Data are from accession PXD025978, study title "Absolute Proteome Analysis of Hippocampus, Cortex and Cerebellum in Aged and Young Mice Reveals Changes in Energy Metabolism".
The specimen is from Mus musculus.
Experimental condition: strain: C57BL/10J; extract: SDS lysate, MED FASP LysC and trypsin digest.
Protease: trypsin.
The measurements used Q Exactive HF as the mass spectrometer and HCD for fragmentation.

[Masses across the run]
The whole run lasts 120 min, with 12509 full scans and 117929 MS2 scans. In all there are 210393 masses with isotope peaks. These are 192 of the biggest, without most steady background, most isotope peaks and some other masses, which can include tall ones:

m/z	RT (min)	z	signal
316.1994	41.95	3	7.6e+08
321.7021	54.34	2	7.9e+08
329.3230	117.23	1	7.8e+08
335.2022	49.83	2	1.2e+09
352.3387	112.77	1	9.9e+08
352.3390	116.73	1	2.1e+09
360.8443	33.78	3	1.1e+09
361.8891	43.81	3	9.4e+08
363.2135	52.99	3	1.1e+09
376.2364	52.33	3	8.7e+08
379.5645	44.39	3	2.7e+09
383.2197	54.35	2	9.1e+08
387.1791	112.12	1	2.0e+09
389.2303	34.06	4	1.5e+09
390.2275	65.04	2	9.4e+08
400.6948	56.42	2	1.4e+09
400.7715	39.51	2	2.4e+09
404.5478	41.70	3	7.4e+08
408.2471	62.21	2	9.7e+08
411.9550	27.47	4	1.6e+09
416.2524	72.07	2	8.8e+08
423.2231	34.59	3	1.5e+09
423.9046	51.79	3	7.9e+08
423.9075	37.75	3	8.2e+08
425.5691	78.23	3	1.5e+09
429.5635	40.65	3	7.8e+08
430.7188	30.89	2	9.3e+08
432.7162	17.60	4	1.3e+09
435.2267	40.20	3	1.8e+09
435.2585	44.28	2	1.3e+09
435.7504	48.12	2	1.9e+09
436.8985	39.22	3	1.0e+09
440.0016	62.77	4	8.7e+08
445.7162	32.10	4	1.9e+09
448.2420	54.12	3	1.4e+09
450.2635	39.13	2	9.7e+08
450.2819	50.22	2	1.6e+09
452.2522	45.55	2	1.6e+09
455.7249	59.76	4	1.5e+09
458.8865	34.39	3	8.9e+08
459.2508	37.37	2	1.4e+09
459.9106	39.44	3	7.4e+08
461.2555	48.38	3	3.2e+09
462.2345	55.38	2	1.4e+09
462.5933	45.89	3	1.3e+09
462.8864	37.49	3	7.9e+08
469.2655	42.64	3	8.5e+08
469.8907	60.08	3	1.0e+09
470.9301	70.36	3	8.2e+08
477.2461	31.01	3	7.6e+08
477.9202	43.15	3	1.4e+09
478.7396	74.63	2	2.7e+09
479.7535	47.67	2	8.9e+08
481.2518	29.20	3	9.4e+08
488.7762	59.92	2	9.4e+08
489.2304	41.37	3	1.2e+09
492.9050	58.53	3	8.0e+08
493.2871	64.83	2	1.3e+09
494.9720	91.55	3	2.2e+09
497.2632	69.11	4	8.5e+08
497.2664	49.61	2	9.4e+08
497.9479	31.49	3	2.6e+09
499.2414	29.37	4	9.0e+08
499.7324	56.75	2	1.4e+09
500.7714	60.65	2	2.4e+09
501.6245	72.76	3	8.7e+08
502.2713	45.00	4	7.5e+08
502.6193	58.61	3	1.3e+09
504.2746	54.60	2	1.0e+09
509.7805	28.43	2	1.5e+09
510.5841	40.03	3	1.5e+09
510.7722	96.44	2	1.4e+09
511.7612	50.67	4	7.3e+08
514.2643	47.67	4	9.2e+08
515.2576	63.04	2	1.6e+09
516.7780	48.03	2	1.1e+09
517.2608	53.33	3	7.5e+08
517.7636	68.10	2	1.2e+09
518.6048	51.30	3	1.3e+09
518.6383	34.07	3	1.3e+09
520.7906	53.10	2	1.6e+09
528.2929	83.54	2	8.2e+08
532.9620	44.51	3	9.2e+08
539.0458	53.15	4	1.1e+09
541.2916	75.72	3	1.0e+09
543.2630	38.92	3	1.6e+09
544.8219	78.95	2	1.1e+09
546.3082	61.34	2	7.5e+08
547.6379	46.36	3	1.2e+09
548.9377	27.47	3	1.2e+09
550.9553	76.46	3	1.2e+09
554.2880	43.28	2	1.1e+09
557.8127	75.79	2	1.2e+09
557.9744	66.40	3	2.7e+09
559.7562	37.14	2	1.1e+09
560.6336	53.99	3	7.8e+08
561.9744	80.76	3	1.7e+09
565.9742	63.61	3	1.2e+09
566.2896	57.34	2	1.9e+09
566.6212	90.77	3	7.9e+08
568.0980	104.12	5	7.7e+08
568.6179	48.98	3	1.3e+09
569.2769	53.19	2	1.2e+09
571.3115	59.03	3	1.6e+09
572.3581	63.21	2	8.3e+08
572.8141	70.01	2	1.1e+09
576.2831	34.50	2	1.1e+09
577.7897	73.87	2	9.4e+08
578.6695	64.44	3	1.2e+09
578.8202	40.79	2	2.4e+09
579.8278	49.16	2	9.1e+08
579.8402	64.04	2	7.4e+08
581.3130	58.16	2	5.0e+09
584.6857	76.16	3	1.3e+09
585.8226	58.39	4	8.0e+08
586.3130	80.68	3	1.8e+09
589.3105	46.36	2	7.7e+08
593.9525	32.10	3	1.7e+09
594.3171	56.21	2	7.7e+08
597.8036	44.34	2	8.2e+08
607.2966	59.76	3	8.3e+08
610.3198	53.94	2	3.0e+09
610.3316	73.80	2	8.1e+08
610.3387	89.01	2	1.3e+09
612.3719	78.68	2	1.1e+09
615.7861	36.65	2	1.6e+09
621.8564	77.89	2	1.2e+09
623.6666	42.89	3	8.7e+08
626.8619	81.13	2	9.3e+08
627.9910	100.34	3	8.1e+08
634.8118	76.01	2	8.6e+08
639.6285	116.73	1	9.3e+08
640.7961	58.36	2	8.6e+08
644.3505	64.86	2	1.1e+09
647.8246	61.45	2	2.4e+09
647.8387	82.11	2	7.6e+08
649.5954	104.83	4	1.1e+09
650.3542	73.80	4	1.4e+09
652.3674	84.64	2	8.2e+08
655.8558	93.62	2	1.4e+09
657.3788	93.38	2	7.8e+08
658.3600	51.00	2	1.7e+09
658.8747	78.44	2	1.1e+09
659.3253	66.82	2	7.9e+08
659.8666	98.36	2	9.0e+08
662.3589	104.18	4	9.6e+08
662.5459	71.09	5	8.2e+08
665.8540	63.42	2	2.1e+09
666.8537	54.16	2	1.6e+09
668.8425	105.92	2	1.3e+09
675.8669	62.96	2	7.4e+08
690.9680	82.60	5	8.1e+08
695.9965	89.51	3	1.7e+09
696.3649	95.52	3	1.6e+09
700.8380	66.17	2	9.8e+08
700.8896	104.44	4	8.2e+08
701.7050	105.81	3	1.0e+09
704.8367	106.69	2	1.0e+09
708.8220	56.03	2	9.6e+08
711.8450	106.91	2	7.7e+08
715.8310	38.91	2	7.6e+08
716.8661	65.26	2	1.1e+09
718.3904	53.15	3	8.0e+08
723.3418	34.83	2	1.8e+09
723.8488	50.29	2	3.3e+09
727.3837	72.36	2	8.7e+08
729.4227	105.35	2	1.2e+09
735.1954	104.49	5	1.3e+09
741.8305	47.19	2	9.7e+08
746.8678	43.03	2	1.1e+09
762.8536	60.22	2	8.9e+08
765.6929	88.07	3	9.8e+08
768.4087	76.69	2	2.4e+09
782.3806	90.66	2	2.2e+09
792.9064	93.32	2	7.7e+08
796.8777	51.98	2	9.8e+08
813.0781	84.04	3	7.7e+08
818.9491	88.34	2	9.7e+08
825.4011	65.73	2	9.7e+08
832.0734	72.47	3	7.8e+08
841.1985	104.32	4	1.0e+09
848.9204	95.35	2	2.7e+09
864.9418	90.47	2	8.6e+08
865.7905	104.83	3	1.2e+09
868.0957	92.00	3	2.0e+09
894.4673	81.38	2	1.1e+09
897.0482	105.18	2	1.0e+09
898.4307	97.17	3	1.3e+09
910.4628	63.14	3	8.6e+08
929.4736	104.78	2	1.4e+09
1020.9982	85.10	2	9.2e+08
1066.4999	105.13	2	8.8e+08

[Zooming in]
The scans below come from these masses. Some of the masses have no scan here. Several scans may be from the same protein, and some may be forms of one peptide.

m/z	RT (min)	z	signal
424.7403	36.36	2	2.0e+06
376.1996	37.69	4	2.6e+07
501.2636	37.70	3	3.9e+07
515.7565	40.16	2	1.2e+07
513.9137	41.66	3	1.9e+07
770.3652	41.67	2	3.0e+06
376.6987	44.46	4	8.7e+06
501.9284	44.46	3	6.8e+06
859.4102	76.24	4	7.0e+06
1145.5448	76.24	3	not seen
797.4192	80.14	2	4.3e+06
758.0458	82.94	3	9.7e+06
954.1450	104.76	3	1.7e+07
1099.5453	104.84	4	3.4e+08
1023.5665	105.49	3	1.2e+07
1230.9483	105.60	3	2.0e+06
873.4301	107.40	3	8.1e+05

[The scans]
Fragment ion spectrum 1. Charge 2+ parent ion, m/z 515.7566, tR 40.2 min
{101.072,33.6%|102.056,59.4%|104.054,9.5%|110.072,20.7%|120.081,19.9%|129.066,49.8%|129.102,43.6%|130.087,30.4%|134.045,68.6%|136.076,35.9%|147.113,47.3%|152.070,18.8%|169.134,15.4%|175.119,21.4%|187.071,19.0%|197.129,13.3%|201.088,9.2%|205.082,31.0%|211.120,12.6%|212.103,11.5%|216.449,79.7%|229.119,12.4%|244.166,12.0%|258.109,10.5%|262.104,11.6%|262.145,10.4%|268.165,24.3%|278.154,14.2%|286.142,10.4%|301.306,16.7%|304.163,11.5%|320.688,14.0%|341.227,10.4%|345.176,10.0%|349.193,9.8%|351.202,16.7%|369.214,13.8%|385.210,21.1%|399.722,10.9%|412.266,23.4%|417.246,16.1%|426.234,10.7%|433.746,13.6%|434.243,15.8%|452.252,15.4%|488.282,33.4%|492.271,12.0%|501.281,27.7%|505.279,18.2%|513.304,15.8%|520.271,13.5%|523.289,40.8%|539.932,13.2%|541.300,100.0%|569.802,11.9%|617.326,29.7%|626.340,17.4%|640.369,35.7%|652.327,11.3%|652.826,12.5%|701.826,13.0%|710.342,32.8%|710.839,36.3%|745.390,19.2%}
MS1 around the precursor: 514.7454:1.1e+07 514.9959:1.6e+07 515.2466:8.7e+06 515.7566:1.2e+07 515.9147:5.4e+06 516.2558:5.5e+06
Peaks accounted for:
- 102.056: imm(E)
- 134.045: y1
- 169.134: a2
- 187.071: y2-H2O
- 197.129: b2
- 205.082: y2
- 258.109: EGA internal
- 262.104: y3
- 268.165: b3
- 286.142: VEG internal
- 345.176: ATTA internal
- 351.202: b4-H2O
- 369.214: b4
- 452.252: b5-H2O
- 513.304: a6
- 523.289: b6-H2O
- 541.300: b6
- 640.369: b7
Best candidate: PVATTAVEGAD
Confidence: 0.99
Source protein: 26S proteasome non-ATPase regulatory subunit 5 (Psmd5, Q8BJY1)

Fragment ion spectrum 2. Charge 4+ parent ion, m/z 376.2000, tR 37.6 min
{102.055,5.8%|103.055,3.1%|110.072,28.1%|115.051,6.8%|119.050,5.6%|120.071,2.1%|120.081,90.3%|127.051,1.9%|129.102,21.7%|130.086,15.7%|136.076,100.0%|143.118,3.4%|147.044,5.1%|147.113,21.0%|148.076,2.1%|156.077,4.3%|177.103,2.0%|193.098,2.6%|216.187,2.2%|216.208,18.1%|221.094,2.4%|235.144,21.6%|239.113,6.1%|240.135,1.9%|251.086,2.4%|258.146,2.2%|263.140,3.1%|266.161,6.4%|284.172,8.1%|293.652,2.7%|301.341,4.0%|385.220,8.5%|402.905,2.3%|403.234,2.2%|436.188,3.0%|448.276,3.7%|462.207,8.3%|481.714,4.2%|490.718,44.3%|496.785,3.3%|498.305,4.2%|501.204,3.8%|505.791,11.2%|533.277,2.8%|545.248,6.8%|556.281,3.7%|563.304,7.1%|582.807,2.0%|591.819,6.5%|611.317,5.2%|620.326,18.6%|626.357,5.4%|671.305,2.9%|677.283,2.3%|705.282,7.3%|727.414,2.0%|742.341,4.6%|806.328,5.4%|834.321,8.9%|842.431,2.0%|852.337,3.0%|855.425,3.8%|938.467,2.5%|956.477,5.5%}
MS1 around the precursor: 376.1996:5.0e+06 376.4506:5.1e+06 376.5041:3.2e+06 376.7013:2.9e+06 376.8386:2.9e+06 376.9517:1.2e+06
Peaks accounted for:
- 110.072: imm(H)
- 115.051: GG internal
- 129.102: y1-H2O
- 130.086: y1-NH3
- 136.076: imm(Y)
- 147.113: y1
- 193.098: YG-CO internal
- 221.094: YG internal
- 235.144: a2
- 239.113: TH internal
- 263.140: b2
- 266.161: y2-H2O
- 284.172: y2
- 385.220: y3
- 448.276: y8++
- 496.785: y9-H2O++
- 498.305: y4
- 505.791: y9++
- 563.304: y10++
- 582.807: y11-H2O++
- 591.819: y11++
- 611.317: y12-H2O++
- 620.326: y12++
- 626.357: y6
Best candidate: VYGGDDRIGALTHK
Confidence: 0.99
Source protein: Hydroxyacylglutathione hydrolase, mitochondrial (Hagh, Q99KB8)

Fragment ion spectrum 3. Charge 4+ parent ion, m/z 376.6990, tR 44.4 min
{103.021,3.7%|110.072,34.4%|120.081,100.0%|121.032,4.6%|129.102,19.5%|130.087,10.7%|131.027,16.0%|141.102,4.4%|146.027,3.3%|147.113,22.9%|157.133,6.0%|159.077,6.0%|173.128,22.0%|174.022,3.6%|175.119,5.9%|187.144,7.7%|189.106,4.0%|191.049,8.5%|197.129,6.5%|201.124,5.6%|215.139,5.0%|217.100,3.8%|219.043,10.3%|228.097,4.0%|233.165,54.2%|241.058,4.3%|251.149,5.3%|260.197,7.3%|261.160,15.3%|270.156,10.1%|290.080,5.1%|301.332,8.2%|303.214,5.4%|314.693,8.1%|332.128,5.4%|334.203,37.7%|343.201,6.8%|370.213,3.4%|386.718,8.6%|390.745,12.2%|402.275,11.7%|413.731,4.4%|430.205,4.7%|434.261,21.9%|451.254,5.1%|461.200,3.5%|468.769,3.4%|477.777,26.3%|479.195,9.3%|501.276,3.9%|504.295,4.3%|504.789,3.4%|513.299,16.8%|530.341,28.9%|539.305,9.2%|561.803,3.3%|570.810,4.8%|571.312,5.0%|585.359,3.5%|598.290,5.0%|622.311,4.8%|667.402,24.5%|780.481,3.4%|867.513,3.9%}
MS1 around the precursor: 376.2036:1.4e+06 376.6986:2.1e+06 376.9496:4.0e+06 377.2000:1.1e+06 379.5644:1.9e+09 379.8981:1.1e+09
Peaks accounted for:
- 110.072: imm(H)
- 120.081: imm(F)
- 129.102: y1-H2O
- 130.087: y1-NH3
- 147.113: y1
- 159.077: AS internal
- 173.128: SL-CO internal
- 189.106: IC-CO internal
- 191.049: CD-CO internal
- 201.124: SL internal
- 217.100: IC internal
- 219.043: CD internal
- 233.165: a2
- 251.149: LH internal
- 261.160: b2
- 290.080: CDA internal
- 303.214: y2
- 332.128: ICD internal
- 334.203: y5++
- 390.745: y6++
- 434.261: y7++
- 468.769: y8-H2O++
- 477.777: y8++
- 479.195: b4
- 504.295: y9-H2O++
- 513.299: y9++
- 530.341: y4
- 561.803: y10-H2O++
- 570.810: y10++
- 571.312: y10++ M+1
- 622.311: y11++
- 667.402: y5
- 780.481: y6
- 867.513: y7
Best candidate: FICDASSLHQVRK
Confidence: 0.99
Source protein: Translational activator of cytochrome c oxidase 1 (Taco1, Q8K0Z7)

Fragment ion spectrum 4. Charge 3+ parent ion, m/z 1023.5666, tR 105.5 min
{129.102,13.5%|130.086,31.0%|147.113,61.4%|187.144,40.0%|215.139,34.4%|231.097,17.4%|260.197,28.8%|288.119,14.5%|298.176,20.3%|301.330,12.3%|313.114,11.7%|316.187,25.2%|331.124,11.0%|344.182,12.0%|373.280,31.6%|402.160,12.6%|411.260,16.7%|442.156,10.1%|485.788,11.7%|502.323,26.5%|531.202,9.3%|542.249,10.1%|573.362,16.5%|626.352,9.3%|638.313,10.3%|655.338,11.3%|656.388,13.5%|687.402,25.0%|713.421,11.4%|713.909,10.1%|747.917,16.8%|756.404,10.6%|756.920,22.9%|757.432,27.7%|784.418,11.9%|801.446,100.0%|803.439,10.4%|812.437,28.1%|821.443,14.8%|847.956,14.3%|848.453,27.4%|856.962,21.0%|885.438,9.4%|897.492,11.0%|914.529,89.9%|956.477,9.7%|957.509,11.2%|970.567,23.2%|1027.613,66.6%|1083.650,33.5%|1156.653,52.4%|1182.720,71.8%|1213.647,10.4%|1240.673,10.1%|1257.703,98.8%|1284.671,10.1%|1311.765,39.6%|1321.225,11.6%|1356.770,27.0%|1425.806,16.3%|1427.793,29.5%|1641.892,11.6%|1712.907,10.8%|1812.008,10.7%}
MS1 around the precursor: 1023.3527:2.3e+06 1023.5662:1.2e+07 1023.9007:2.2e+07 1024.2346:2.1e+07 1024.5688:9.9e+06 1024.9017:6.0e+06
Peaks accounted for:
- 129.102: y1-H2O
- 130.086: y1-NH3
- 147.113: y1
- 187.144: y3++
- 215.139: b2
- 231.097: TE internal
- 260.197: y2
- 288.119: SEA internal
- 298.176: b3-H2O
- 313.114: ENS-H2O internal
- 316.187: b3
- 331.124: ENS internal
- 344.182: TEI internal
- 373.280: y3
- 402.160: NSEA internal
- 411.260: b4-H2O
- 485.788: b9++
- 502.323: y4
- 573.362: y5
- 626.352: b6-H2O
- 656.388: b12++
- 687.402: y6
- 747.917: b14-H2O++
- 756.920: b14++
- 784.418: y7-NH3
- 801.446: y7
- 812.437: b15-H2O++
- 821.443: b15++
- 847.956: b16-H2O++
- 848.453: b16-NH3++
- 856.962: b16++
- 914.529: y8
- 970.567: b9
- 1027.613: y9
- 1083.650: b10
- 1156.653: y10
- 1182.720: b11
- 1240.673: y11-NH3
- 1257.703: y11
- 1311.765: b12
- 1356.770: y12
- 1425.806: b13
- 1641.892: b15
- 1712.907: b16
Best candidate: TLTLSQIGRIVENSEAVTEILNNAELLK
Confidence: 0.99
Source protein: 26S proteasome non-ATPase regulatory subunit 5 (Psmd5, Q8BJY1)

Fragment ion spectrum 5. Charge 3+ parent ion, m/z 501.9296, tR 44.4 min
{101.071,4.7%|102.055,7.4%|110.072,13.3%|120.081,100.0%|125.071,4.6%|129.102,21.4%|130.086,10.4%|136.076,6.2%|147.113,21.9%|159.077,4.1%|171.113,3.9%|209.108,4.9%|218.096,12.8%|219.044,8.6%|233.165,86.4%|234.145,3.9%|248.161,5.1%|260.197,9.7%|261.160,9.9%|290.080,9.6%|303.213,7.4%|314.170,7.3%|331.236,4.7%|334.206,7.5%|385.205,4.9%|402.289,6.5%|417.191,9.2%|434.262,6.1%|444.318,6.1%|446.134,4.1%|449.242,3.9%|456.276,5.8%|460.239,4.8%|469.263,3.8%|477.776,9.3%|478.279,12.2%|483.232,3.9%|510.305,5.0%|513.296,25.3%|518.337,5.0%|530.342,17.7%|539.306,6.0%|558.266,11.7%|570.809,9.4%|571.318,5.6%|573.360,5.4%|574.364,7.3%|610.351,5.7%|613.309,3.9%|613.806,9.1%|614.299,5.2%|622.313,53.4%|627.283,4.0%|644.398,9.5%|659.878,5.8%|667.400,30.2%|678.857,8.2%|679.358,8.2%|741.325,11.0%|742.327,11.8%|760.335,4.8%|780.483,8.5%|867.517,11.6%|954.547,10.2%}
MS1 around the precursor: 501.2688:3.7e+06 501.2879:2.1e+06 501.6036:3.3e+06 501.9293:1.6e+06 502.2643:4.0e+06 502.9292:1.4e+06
Same neutral mass as scan 3, in a different charge state and at about the same time. Recurring here: scan 3's y5++, y6, y7, y7++, y8++, y9++, y10++ and y11++.
Peaks accounted for:
- 101.071: imm(Q)
- 110.072: imm(H)
- 120.081: imm(F)
- 129.102: y1-H2O
- 130.086: y1-NH3
- 147.113: y1
- 159.077: AS internal
- 219.044: CD internal
- 233.165: a2
- 261.160: b2
- 290.080: CDA internal
- 303.213: y2
- 334.206: y5++
- 434.262: y7++
- 469.263: y8-NH3++
- 477.776: y8++
- 478.279: LHQV internal
- 513.296: y9++
- 530.342: y4
- 570.809: y10++
- 613.309: y11-H2O++
- 613.806: y11-NH3++
- 622.313: y11++
- 667.400: y5
- 678.857: y12++
- 679.358: y12++ M+1
- 780.483: y6
- 867.517: y7
- 954.547: y8
Best candidate: FICDASSLHQVRK
Confidence: 0.99
Source protein: Translational activator of cytochrome c oxidase 1 (Taco1, Q8K0Z7)

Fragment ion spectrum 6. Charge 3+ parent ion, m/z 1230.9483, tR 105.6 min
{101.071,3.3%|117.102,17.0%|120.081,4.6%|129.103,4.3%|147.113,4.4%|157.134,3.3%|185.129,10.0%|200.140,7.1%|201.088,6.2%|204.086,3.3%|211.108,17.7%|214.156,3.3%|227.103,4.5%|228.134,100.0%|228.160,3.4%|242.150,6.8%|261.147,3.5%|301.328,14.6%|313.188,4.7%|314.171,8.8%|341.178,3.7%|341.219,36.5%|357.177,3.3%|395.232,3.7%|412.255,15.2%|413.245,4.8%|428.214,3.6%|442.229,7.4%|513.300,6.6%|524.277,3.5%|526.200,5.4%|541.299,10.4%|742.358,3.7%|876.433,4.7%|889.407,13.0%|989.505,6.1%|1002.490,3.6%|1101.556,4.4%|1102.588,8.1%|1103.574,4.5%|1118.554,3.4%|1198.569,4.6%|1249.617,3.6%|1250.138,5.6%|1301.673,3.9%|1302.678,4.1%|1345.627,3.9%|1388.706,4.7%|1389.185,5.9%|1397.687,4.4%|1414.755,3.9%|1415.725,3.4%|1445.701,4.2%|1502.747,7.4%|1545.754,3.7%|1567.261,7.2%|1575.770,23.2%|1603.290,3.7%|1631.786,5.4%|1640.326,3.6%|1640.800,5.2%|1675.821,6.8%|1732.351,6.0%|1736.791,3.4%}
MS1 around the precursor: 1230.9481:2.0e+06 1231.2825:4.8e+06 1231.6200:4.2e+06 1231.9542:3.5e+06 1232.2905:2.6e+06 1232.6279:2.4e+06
Peaks accounted for:
- 101.071: imm(Q)
- 157.134: LA-CO internal
- 185.129: LA internal
- 200.140: a2
- 201.088: AE internal
- 211.108: b2-NH3
- 214.156: QL-CO internal
- 227.103: EP internal
- 228.134: b2
- 242.150: QL internal
- 261.147: y2
- 313.188: QLA internal
- 314.171: LAE internal
- 341.219: b3
- 357.177: y3-H2O
- 395.232: b4-NH3
- 412.255: b4
- 442.229: QLAE internal
- 513.300: a5
- 524.277: b5-NH3
- 541.299: b5
- 889.407: y7
- 1002.490: y8
- 1101.556: y9
- 1198.569: y10-H2O
- 1345.627: y11
- 1397.687: y24-NH3++
- 1567.261: y27-NH3++
- 1575.770: y27++
- 1631.786: y28-NH3++
- 1675.821: y29++
- 1732.351: y30++
- 1736.791: y14
Best candidate: VQLAEPELEQAAHLIQALNNYEDVIHVYDNIE
Confidence: 0.90
Source protein: Translational activator of cytochrome c oxidase 1 (Taco1, Q8K0Z7)

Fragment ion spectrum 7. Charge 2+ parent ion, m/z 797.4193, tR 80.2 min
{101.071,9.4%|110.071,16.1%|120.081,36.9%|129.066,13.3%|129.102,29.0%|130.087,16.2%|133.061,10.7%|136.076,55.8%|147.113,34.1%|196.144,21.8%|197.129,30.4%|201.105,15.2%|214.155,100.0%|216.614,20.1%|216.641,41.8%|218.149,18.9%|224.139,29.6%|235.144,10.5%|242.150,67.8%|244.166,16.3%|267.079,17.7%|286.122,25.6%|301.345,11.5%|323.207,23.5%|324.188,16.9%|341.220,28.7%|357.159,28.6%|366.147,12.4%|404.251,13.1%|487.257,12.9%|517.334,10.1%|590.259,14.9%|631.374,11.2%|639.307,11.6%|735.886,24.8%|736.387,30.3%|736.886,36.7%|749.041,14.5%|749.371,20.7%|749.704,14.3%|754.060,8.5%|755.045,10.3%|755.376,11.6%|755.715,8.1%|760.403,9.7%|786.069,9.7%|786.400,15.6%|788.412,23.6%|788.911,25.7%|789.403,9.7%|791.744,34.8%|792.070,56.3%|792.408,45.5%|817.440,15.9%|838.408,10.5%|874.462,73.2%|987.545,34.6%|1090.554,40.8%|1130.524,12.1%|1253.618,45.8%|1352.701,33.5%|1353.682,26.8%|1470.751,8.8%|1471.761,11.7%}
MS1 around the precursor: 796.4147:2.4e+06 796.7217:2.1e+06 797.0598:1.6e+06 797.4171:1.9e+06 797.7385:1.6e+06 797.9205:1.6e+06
Peaks accounted for:
- 101.071: a1
- 129.102: y1-H2O
- 130.087: y1-NH3
- 136.076: imm(Y)
- 147.113: y1
- 214.155: a2
- 218.149: y2
- 224.139: b2-H2O
- 242.150: b2
- 267.079: YC internal
- 323.207: b3-H2O
- 324.188: b3-NH3
- 341.220: b3
- 366.147: VYC internal
- 404.251: y4
- 487.257: b4-NH3
- 517.334: y5
- 590.259: b5-NH3
- 631.374: y6
- 788.412: p-H2O++
- 788.911: p-NH3++
- 817.440: y8
- 874.462: y9
- 987.545: y10
- 1090.554: y11
- 1253.618: y12
Best candidate: QIVYCIGGENLSVAK
Confidence: 0.99
Source protein: 26S proteasome non-ATPase regulatory subunit 5 (Psmd5, Q8BJY1)

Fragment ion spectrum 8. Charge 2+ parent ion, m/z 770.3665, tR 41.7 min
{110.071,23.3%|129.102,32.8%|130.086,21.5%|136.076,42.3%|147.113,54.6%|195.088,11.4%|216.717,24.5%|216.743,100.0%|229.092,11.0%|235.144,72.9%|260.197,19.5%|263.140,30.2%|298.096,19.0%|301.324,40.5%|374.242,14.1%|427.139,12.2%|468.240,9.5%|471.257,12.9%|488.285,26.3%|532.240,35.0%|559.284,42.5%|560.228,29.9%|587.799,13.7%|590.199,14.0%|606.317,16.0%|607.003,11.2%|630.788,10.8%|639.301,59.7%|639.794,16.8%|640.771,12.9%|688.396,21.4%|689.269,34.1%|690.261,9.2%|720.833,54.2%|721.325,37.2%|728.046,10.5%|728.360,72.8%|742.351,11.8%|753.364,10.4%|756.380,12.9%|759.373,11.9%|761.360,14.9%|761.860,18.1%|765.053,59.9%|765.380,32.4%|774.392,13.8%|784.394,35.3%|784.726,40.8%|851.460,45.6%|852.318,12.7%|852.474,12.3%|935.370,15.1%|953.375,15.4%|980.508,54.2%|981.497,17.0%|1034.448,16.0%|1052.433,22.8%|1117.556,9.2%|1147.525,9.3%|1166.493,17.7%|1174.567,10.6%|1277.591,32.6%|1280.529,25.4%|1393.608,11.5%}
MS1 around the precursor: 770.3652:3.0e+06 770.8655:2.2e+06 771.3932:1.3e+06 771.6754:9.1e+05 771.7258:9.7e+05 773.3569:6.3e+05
Peaks accounted for:
- 110.071: imm(H)
- 129.102: y1-H2O
- 130.086: y1-NH3
- 136.076: imm(Y)
- 147.113: y1
- 195.088: GH internal
- 229.092: NN internal
- 235.144: a2
- 260.197: y2
- 263.140: b2
- 298.096: CGH internal
- 374.242: y3
- 427.139: CGHE internal
- 471.257: y4-NH3
- 488.285: y4
- 559.284: y9++
- 560.228: b5
- 587.799: y10++
- 630.788: y11-NH3++
- 639.301: y11++
- 640.771: b11++
- 688.396: y6
- 689.269: b6
- 720.833: y12++
- 761.360: p-H2O++
- 761.860: p-NH3++
- 851.460: y7
- 852.318: b7
- 935.370: b8-H2O
- 953.375: b8
- 980.508: y8
- 1034.448: b9-H2O
- 1052.433: b9
- 1117.556: y9
- 1166.493: b10
- 1174.567: y10
- 1277.591: y11
- 1280.529: b11
- 1393.608: b12
Best candidate: VYCGHEYTVNNLK
Confidence: 0.99
Source protein: Hydroxyacylglutathione hydrolase, mitochondrial (Hagh, Q99KB8)

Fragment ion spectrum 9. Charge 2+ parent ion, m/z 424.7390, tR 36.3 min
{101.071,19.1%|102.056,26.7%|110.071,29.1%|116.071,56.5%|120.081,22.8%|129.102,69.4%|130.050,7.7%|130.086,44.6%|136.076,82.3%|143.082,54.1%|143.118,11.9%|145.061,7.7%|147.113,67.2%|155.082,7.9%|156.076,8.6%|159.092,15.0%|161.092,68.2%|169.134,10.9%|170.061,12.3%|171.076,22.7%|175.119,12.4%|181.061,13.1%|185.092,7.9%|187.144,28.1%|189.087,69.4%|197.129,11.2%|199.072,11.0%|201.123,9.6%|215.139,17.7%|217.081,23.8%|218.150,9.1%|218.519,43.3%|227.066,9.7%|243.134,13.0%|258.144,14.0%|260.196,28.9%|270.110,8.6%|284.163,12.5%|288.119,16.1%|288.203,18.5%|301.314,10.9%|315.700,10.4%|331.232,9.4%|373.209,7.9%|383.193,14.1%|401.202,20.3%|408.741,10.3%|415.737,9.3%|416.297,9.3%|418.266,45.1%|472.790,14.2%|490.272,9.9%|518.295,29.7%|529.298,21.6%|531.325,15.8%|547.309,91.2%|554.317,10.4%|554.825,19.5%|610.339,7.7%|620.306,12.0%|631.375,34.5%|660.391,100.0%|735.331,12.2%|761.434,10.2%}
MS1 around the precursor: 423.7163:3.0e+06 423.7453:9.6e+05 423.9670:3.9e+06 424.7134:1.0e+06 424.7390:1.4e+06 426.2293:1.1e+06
Peaks accounted for:
- 102.056: imm(E)
- 129.102: y1-H2O
- 130.086: y1-NH3
- 147.113: y1
- 161.092: a2
- 171.076: b2-H2O
- 189.087: b2
- 201.123: y4-NH3++
- 260.196: y2
- 270.110: ESA-H2O internal
- 284.163: b3-H2O
- 288.119: ESA internal
- 331.232: y3
- 401.202: IESA internal
- 415.737: p-H2O++
- 418.266: y4
- 529.298: y5-H2O
- 547.309: y5
- 660.391: y6
- 761.434: y7
Best candidate: STIESALK
Confidence: 0.99
Source protein: Translational activator of cytochrome c oxidase 1 (Taco1, Q8K0Z7)

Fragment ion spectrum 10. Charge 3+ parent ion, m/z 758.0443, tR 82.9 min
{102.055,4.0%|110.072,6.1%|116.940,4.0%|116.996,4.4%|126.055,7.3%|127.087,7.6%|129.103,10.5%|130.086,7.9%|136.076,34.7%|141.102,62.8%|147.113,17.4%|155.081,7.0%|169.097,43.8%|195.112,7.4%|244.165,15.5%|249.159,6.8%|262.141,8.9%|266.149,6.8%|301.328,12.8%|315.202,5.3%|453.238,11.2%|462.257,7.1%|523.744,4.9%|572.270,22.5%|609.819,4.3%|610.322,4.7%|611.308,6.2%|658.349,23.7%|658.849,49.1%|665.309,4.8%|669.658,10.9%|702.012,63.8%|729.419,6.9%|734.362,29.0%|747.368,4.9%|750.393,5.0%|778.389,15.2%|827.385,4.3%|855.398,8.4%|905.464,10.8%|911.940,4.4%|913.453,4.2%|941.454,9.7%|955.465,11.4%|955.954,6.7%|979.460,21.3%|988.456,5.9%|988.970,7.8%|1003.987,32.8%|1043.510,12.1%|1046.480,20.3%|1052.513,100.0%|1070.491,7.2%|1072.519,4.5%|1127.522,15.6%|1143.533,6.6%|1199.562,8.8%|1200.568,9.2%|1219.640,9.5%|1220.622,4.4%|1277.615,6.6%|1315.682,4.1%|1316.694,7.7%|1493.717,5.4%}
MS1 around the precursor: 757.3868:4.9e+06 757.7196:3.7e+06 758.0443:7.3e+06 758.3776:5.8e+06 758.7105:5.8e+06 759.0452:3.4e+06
Peaks accounted for:
- 102.055: imm(E)
- 129.103: y1-H2O
- 130.086: y1-NH3
- 141.102: a2
- 147.113: y1
- 169.097: b2
- 195.112: PP internal
- 262.141: y2
- 266.149: b3
- 453.238: y8++
- 462.257: y4
- 669.658: y19+++
- 702.012: y20+++
- 734.362: y21+++
- 747.368: y14++
- 855.398: y16++
- 905.464: y8
- 911.940: y17++
- 955.465: y18++
- 1003.987: y19++
- 1043.510: y20-H2O++
- 1052.513: b11
- 1220.622: y11
- 1277.615: y12
- 1493.717: y14
Best candidate: APPPSLTDCIGTVDSRAESIDK
Confidence: 0.99
Source protein: Charged multivesicular body protein 5 (Chmp5, Q9D7S9)

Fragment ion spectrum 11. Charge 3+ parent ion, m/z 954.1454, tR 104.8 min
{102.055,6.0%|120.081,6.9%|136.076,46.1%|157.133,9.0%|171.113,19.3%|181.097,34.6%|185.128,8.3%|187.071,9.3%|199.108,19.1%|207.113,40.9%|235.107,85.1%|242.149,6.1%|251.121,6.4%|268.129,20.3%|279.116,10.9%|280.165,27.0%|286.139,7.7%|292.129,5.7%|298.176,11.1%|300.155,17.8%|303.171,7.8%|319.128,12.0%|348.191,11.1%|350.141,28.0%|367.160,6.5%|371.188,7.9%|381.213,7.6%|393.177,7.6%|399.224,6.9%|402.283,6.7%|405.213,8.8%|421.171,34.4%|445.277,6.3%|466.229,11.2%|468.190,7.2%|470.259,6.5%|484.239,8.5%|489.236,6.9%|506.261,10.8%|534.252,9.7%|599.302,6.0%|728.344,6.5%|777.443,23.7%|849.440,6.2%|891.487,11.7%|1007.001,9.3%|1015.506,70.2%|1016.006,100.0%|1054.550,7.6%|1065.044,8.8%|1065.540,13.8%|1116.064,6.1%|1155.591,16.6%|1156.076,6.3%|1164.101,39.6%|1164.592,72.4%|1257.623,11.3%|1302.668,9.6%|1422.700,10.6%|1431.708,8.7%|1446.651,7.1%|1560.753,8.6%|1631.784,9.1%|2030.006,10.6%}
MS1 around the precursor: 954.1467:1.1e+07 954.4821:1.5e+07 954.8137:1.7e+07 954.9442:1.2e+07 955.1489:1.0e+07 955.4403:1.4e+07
Peaks accounted for:
- 102.055: imm(E)
- 120.081: imm(F)
- 136.076: imm(Y)
- 157.133: AI-CO internal
- 171.113: IG internal
- 181.097: PT-H2O internal
- 185.128: AI internal
- 187.071: GE internal
- 199.108: PT internal
- 207.113: a2
- 235.107: b2
- 242.149: AIG internal
- 251.121: FM-CO internal
- 268.129: PST-H2O internal
- 279.116: FM internal
- 280.165: PTV-H2O internal
- 286.139: PST internal
- 298.176: PTV internal
- 300.155: IGE internal
- 348.191: b3
- 399.224: PSTL internal
- 402.283: y3
- 405.213: b4
- 470.259: PSTLA internal
- 506.261: a5
- 534.252: b5
- 599.302: PSTLAE internal
- 777.443: y6
- 891.487: y7
- 1007.001: y17-NH3++
- 1015.506: b10
- 1054.550: y8
- 1065.044: y18++
- 1065.540: y18++ M+1
- 1155.591: y9
- 1164.101: y20++
- 1302.668: y10
- 1431.708: y11
- 1560.753: y12
- 1631.784: y13
- 2030.006: y17
Best candidate: YAIGEPTVPSTLAEEFTYNPFMRVK
Confidence: 0.99
Source protein: Hydroxyacylglutathione hydrolase, mitochondrial (Hagh, Q99KB8)

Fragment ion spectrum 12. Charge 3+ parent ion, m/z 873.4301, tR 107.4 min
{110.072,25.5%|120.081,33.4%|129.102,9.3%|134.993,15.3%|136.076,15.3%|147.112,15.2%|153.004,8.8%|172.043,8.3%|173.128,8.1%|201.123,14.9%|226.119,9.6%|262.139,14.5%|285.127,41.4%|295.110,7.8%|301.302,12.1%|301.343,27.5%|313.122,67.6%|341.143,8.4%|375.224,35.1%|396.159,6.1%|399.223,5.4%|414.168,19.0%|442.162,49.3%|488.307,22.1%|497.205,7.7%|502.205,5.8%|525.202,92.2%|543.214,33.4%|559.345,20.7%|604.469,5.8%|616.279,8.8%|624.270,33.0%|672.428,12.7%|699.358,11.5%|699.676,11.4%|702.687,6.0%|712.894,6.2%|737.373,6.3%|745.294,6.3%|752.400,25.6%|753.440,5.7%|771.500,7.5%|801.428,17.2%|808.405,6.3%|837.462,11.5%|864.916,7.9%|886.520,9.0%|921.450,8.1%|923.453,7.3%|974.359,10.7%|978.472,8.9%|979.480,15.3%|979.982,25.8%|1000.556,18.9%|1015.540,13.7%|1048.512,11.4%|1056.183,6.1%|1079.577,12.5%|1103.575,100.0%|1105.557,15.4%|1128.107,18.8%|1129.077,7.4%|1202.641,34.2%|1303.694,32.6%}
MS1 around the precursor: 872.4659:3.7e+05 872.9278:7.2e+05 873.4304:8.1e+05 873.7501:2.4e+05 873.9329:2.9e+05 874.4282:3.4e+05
Peaks accounted for: none made
Best candidate: no reliable match

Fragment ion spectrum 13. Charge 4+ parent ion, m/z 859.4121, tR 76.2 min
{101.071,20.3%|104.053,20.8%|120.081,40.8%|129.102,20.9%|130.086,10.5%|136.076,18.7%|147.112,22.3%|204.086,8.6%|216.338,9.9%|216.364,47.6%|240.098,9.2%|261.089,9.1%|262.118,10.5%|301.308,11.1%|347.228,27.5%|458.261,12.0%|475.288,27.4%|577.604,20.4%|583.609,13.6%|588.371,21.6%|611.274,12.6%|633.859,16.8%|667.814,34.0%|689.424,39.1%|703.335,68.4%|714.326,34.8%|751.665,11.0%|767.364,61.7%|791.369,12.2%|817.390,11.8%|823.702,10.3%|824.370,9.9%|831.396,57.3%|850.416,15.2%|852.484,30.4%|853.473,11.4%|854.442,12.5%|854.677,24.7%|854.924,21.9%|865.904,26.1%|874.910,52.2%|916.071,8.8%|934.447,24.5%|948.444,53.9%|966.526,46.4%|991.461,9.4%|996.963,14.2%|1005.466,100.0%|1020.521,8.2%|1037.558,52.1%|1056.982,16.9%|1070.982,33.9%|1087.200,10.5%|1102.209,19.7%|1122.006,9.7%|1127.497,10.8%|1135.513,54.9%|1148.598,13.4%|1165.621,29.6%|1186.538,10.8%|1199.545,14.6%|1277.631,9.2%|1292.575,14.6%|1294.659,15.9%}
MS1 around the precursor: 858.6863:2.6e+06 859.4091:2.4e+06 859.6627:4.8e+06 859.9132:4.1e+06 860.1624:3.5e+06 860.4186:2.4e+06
Peaks accounted for:
- 101.071: imm(Q)
- 104.053: imm(M)
- 120.081: imm(F)
- 129.102: y1-H2O
- 130.086: y1-NH3
- 136.076: imm(Y)
- 147.112: y1
- 261.089: ME internal
- 262.118: FN internal
- 347.228: y3
- 458.261: y4-NH3
- 475.288: y4
- 583.609: b14+++
- 588.371: y5
- 611.274: b9++
- 667.814: b10++
- 689.424: y6
- 703.335: b11++
- 714.326: b17+++
- 767.364: b12++
- 823.702: b20+++
- 831.396: b13++
- 852.484: y7
- 865.904: b14-H2O++
- 874.910: b14++
- 916.071: b22+++
- 948.444: b15++
- 966.526: y8
- 996.963: b16-NH3++
- 1005.466: b16++
- 1020.521: y9-NH3
- 1037.558: y9
- 1070.982: b17++
- 1135.513: b18++
- 1148.598: y10-NH3
- 1165.621: y10
- 1199.545: b19++
- 1277.631: y11-NH3
- 1294.659: y11
Best candidate: RMYEQQRDNLAQQSFNMEQANYTIQSLK
Confidence: 0.99
Source protein: Charged multivesicular body protein 5 (Chmp5, Q9D7S9)

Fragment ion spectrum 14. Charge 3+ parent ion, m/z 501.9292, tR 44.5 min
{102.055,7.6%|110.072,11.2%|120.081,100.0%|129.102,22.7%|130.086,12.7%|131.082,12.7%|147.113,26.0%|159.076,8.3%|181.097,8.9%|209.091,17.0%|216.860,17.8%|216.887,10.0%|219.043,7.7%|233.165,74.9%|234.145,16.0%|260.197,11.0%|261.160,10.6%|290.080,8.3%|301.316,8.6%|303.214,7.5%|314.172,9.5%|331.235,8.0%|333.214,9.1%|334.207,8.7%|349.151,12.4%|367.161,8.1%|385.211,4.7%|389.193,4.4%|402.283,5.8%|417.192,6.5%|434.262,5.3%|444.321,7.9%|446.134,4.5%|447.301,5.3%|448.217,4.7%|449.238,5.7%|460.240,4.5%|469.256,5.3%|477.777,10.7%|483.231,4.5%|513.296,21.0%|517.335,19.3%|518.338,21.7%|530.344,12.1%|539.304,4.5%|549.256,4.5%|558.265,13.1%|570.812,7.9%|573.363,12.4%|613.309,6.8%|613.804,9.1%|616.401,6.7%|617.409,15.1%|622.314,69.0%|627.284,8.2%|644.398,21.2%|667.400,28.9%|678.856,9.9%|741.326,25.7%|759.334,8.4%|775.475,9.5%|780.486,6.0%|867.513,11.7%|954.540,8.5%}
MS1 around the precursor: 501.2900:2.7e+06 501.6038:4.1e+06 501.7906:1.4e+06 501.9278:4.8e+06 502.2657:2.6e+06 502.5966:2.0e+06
The same neutral mass as scan 3, in a different charge state and at about the same time. Shared peaks include scan 3's y5++, y6, y7, y7++, y8++, y9++, y10++ and y11++.
Peaks accounted for:
- 110.072: imm(H)
- 120.081: imm(F)
- 129.102: y1-H2O
- 130.086: y1-NH3
- 131.082: AS-CO internal
- 147.113: y1
- 159.076: AS internal
- 219.043: CD internal
- 233.165: a2
- 261.160: b2
- 290.080: CDA internal
- 303.214: y2
- 334.207: y5++
- 402.283: y3
- 434.262: y7++
- 477.777: y8++
- 513.296: y9++
- 530.344: y4
- 570.812: y10++
- 613.309: y11-H2O++
- 613.804: y11-NH3++
- 622.314: y11++
- 667.400: y5
- 678.856: y12++
- 780.486: y6
- 867.513: y7
- 954.540: y8
Best candidate: FICDASSLHQVRK
Confidence: 0.99
Source protein: Translational activator of cytochrome c oxidase 1 (Taco1, Q8K0Z7)

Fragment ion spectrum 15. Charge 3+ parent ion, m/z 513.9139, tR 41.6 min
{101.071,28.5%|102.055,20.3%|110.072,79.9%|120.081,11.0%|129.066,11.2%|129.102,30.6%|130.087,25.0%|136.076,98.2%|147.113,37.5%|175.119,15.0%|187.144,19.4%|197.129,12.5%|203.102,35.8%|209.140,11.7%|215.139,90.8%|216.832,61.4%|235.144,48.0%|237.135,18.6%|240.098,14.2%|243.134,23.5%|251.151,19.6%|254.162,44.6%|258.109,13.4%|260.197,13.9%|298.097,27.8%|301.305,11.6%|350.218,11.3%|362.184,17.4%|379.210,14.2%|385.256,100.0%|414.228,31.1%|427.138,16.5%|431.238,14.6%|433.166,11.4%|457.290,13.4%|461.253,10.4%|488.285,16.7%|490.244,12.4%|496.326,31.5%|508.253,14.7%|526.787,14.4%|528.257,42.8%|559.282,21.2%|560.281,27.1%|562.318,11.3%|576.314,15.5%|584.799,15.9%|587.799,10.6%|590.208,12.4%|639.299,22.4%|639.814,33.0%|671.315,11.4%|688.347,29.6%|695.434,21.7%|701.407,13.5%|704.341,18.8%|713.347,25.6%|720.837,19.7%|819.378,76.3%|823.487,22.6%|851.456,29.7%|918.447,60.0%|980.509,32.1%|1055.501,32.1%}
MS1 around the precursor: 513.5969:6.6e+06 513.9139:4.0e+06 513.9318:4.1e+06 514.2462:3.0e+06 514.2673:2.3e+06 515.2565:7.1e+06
Same neutral mass as scan 8, at another charge and at about the same time. The peaks in common include that scan's y2, y4, y7, y8, y9++, y10++, y11++ and y12++.
Peaks accounted for:
- 102.055: imm(E)
- 110.072: imm(H)
- 129.102: y1-H2O
- 130.087: y1-NH3
- 136.076: imm(Y)
- 147.113: y1
- 235.144: a2
- 260.197: y2
- 298.097: CGH internal
- 427.138: CGHE internal
- 488.285: y4
- 559.282: y9++
- 587.799: y10++
- 639.299: y11++
- 720.837: y12++
- 851.456: y7
- 980.509: y8
Best candidate: VYCGHEYTVNNLK
Confidence: 0.99
Source protein: Hydroxyacylglutathione hydrolase, mitochondrial (Hagh, Q99KB8)

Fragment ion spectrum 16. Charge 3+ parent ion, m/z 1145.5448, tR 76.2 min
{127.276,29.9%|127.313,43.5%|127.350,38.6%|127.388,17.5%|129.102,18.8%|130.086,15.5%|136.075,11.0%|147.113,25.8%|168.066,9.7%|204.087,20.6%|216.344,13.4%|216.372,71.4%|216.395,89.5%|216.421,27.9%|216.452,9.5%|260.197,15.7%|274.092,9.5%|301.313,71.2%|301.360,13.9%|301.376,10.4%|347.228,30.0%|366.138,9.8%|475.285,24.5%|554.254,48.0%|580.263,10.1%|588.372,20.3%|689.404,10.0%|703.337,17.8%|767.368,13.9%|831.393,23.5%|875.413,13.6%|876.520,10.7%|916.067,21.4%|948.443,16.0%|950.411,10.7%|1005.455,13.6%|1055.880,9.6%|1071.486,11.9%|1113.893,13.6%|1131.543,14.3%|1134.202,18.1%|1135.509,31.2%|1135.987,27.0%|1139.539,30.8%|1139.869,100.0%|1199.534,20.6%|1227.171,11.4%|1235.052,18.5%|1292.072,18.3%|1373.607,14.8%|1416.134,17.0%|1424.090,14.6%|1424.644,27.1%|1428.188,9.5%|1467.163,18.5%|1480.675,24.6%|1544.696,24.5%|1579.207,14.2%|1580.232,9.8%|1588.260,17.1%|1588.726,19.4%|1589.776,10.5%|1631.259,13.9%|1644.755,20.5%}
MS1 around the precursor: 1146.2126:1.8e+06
The same neutral mass as scan 13, at another charge and at about the same time. The peaks in common include that scan's b15++, b16++, b18++, b19++, y1, y3, y4 and y5.
Peaks accounted for:
- 129.102: y1-H2O
- 130.086: y1-NH3
- 136.075: imm(Y)
- 147.113: y1
- 260.197: y2
- 347.228: y3
- 475.285: y4
- 554.254: b8++
- 580.263: b4
- 588.372: y5
- 703.337: b11++
- 767.368: b12++
- 831.393: b13++
- 948.443: b15++
- 1005.455: b16++
- 1135.509: b18++
- 1139.539: p-H2O+++
- 1139.869: p-NH3+++
- 1199.534: b19++
- 1235.052: b20++
- 1292.072: b21++
- 1373.607: b22++
- 1428.188: y24++
- 1480.675: b24++
- 1544.696: b25++
- 1579.207: b26-H2O++
- 1631.259: y27-NH3++
- 1644.755: b27++
Best candidate: RMYEQQRDNLAQQSFNMEQANYTIQSLK
Confidence: 0.99
Source protein: Charged multivesicular body protein 5 (Chmp5, Q9D7S9)

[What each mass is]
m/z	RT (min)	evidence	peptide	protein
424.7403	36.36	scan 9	STIESALK	Taco1
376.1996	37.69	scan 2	VYGGDDRIGALTHK	Hagh
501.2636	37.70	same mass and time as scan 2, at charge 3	VYGGDDRIGALTHK	Hagh
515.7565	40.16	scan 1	PVATTAVEGAD	Psmd5
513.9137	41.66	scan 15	VYCGHEYTVNNLK	Hagh
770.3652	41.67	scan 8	VYCGHEYTVNNLK	Hagh
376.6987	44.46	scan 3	FICDASSLHQVRK	Taco1
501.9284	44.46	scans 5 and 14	FICDASSLHQVRK	Taco1
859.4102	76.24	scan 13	RMYEQQRDNLAQQSFNMEQANYTIQSLK	Chmp5
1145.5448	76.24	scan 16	RMYEQQRDNLAQQSFNMEQANYTIQSLK	Chmp5
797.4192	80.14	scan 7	QIVYCIGGENLSVAK	Psmd5
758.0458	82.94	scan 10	APPPSLTDCIGTVDSRAESIDK	Chmp5
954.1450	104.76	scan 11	YAIGEPTVPSTLAEEFTYNPFMRVK	Hagh
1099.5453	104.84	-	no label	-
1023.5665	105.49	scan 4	TLTLSQIGRIVENSEAVTEILNNAELLK	Psmd5
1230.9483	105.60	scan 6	VQLAEPELEQAAHLIQALNNYEDVIHVYDNIE	Taco1
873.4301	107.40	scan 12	no label	-

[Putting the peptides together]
- Scans 1, 4 and 7: 3 peptides of 26S proteasome non-ATPase regulatory subunit 5 (Psmd5, Q8BJY1). These scans cover residues 101-143 and 494-504 of its 504 residues.
- Scans 2, 8, 11 and 15: 3 peptides of Hydroxyacylglutathione hydrolase, mitochondrial (Hagh, Q99KB8). These scans cover residues 124-137, 218-230 and 253-277 of its 309 residues.
- Scans 3, 5, 6, 9 and 14: 3 peptides of Translational activator of cytochrome c oxidase 1 (Taco1, Q8K0Z7). These scans cover residues 117-124, 229-241 and 263-294 of its 294 residues.
- Scans 10, 13 and 16: 2 peptides of Charged multivesicular body protein 5 (Chmp5, Q9D7S9). These scans cover residues 12-33 and 73-100 of its 219 residues.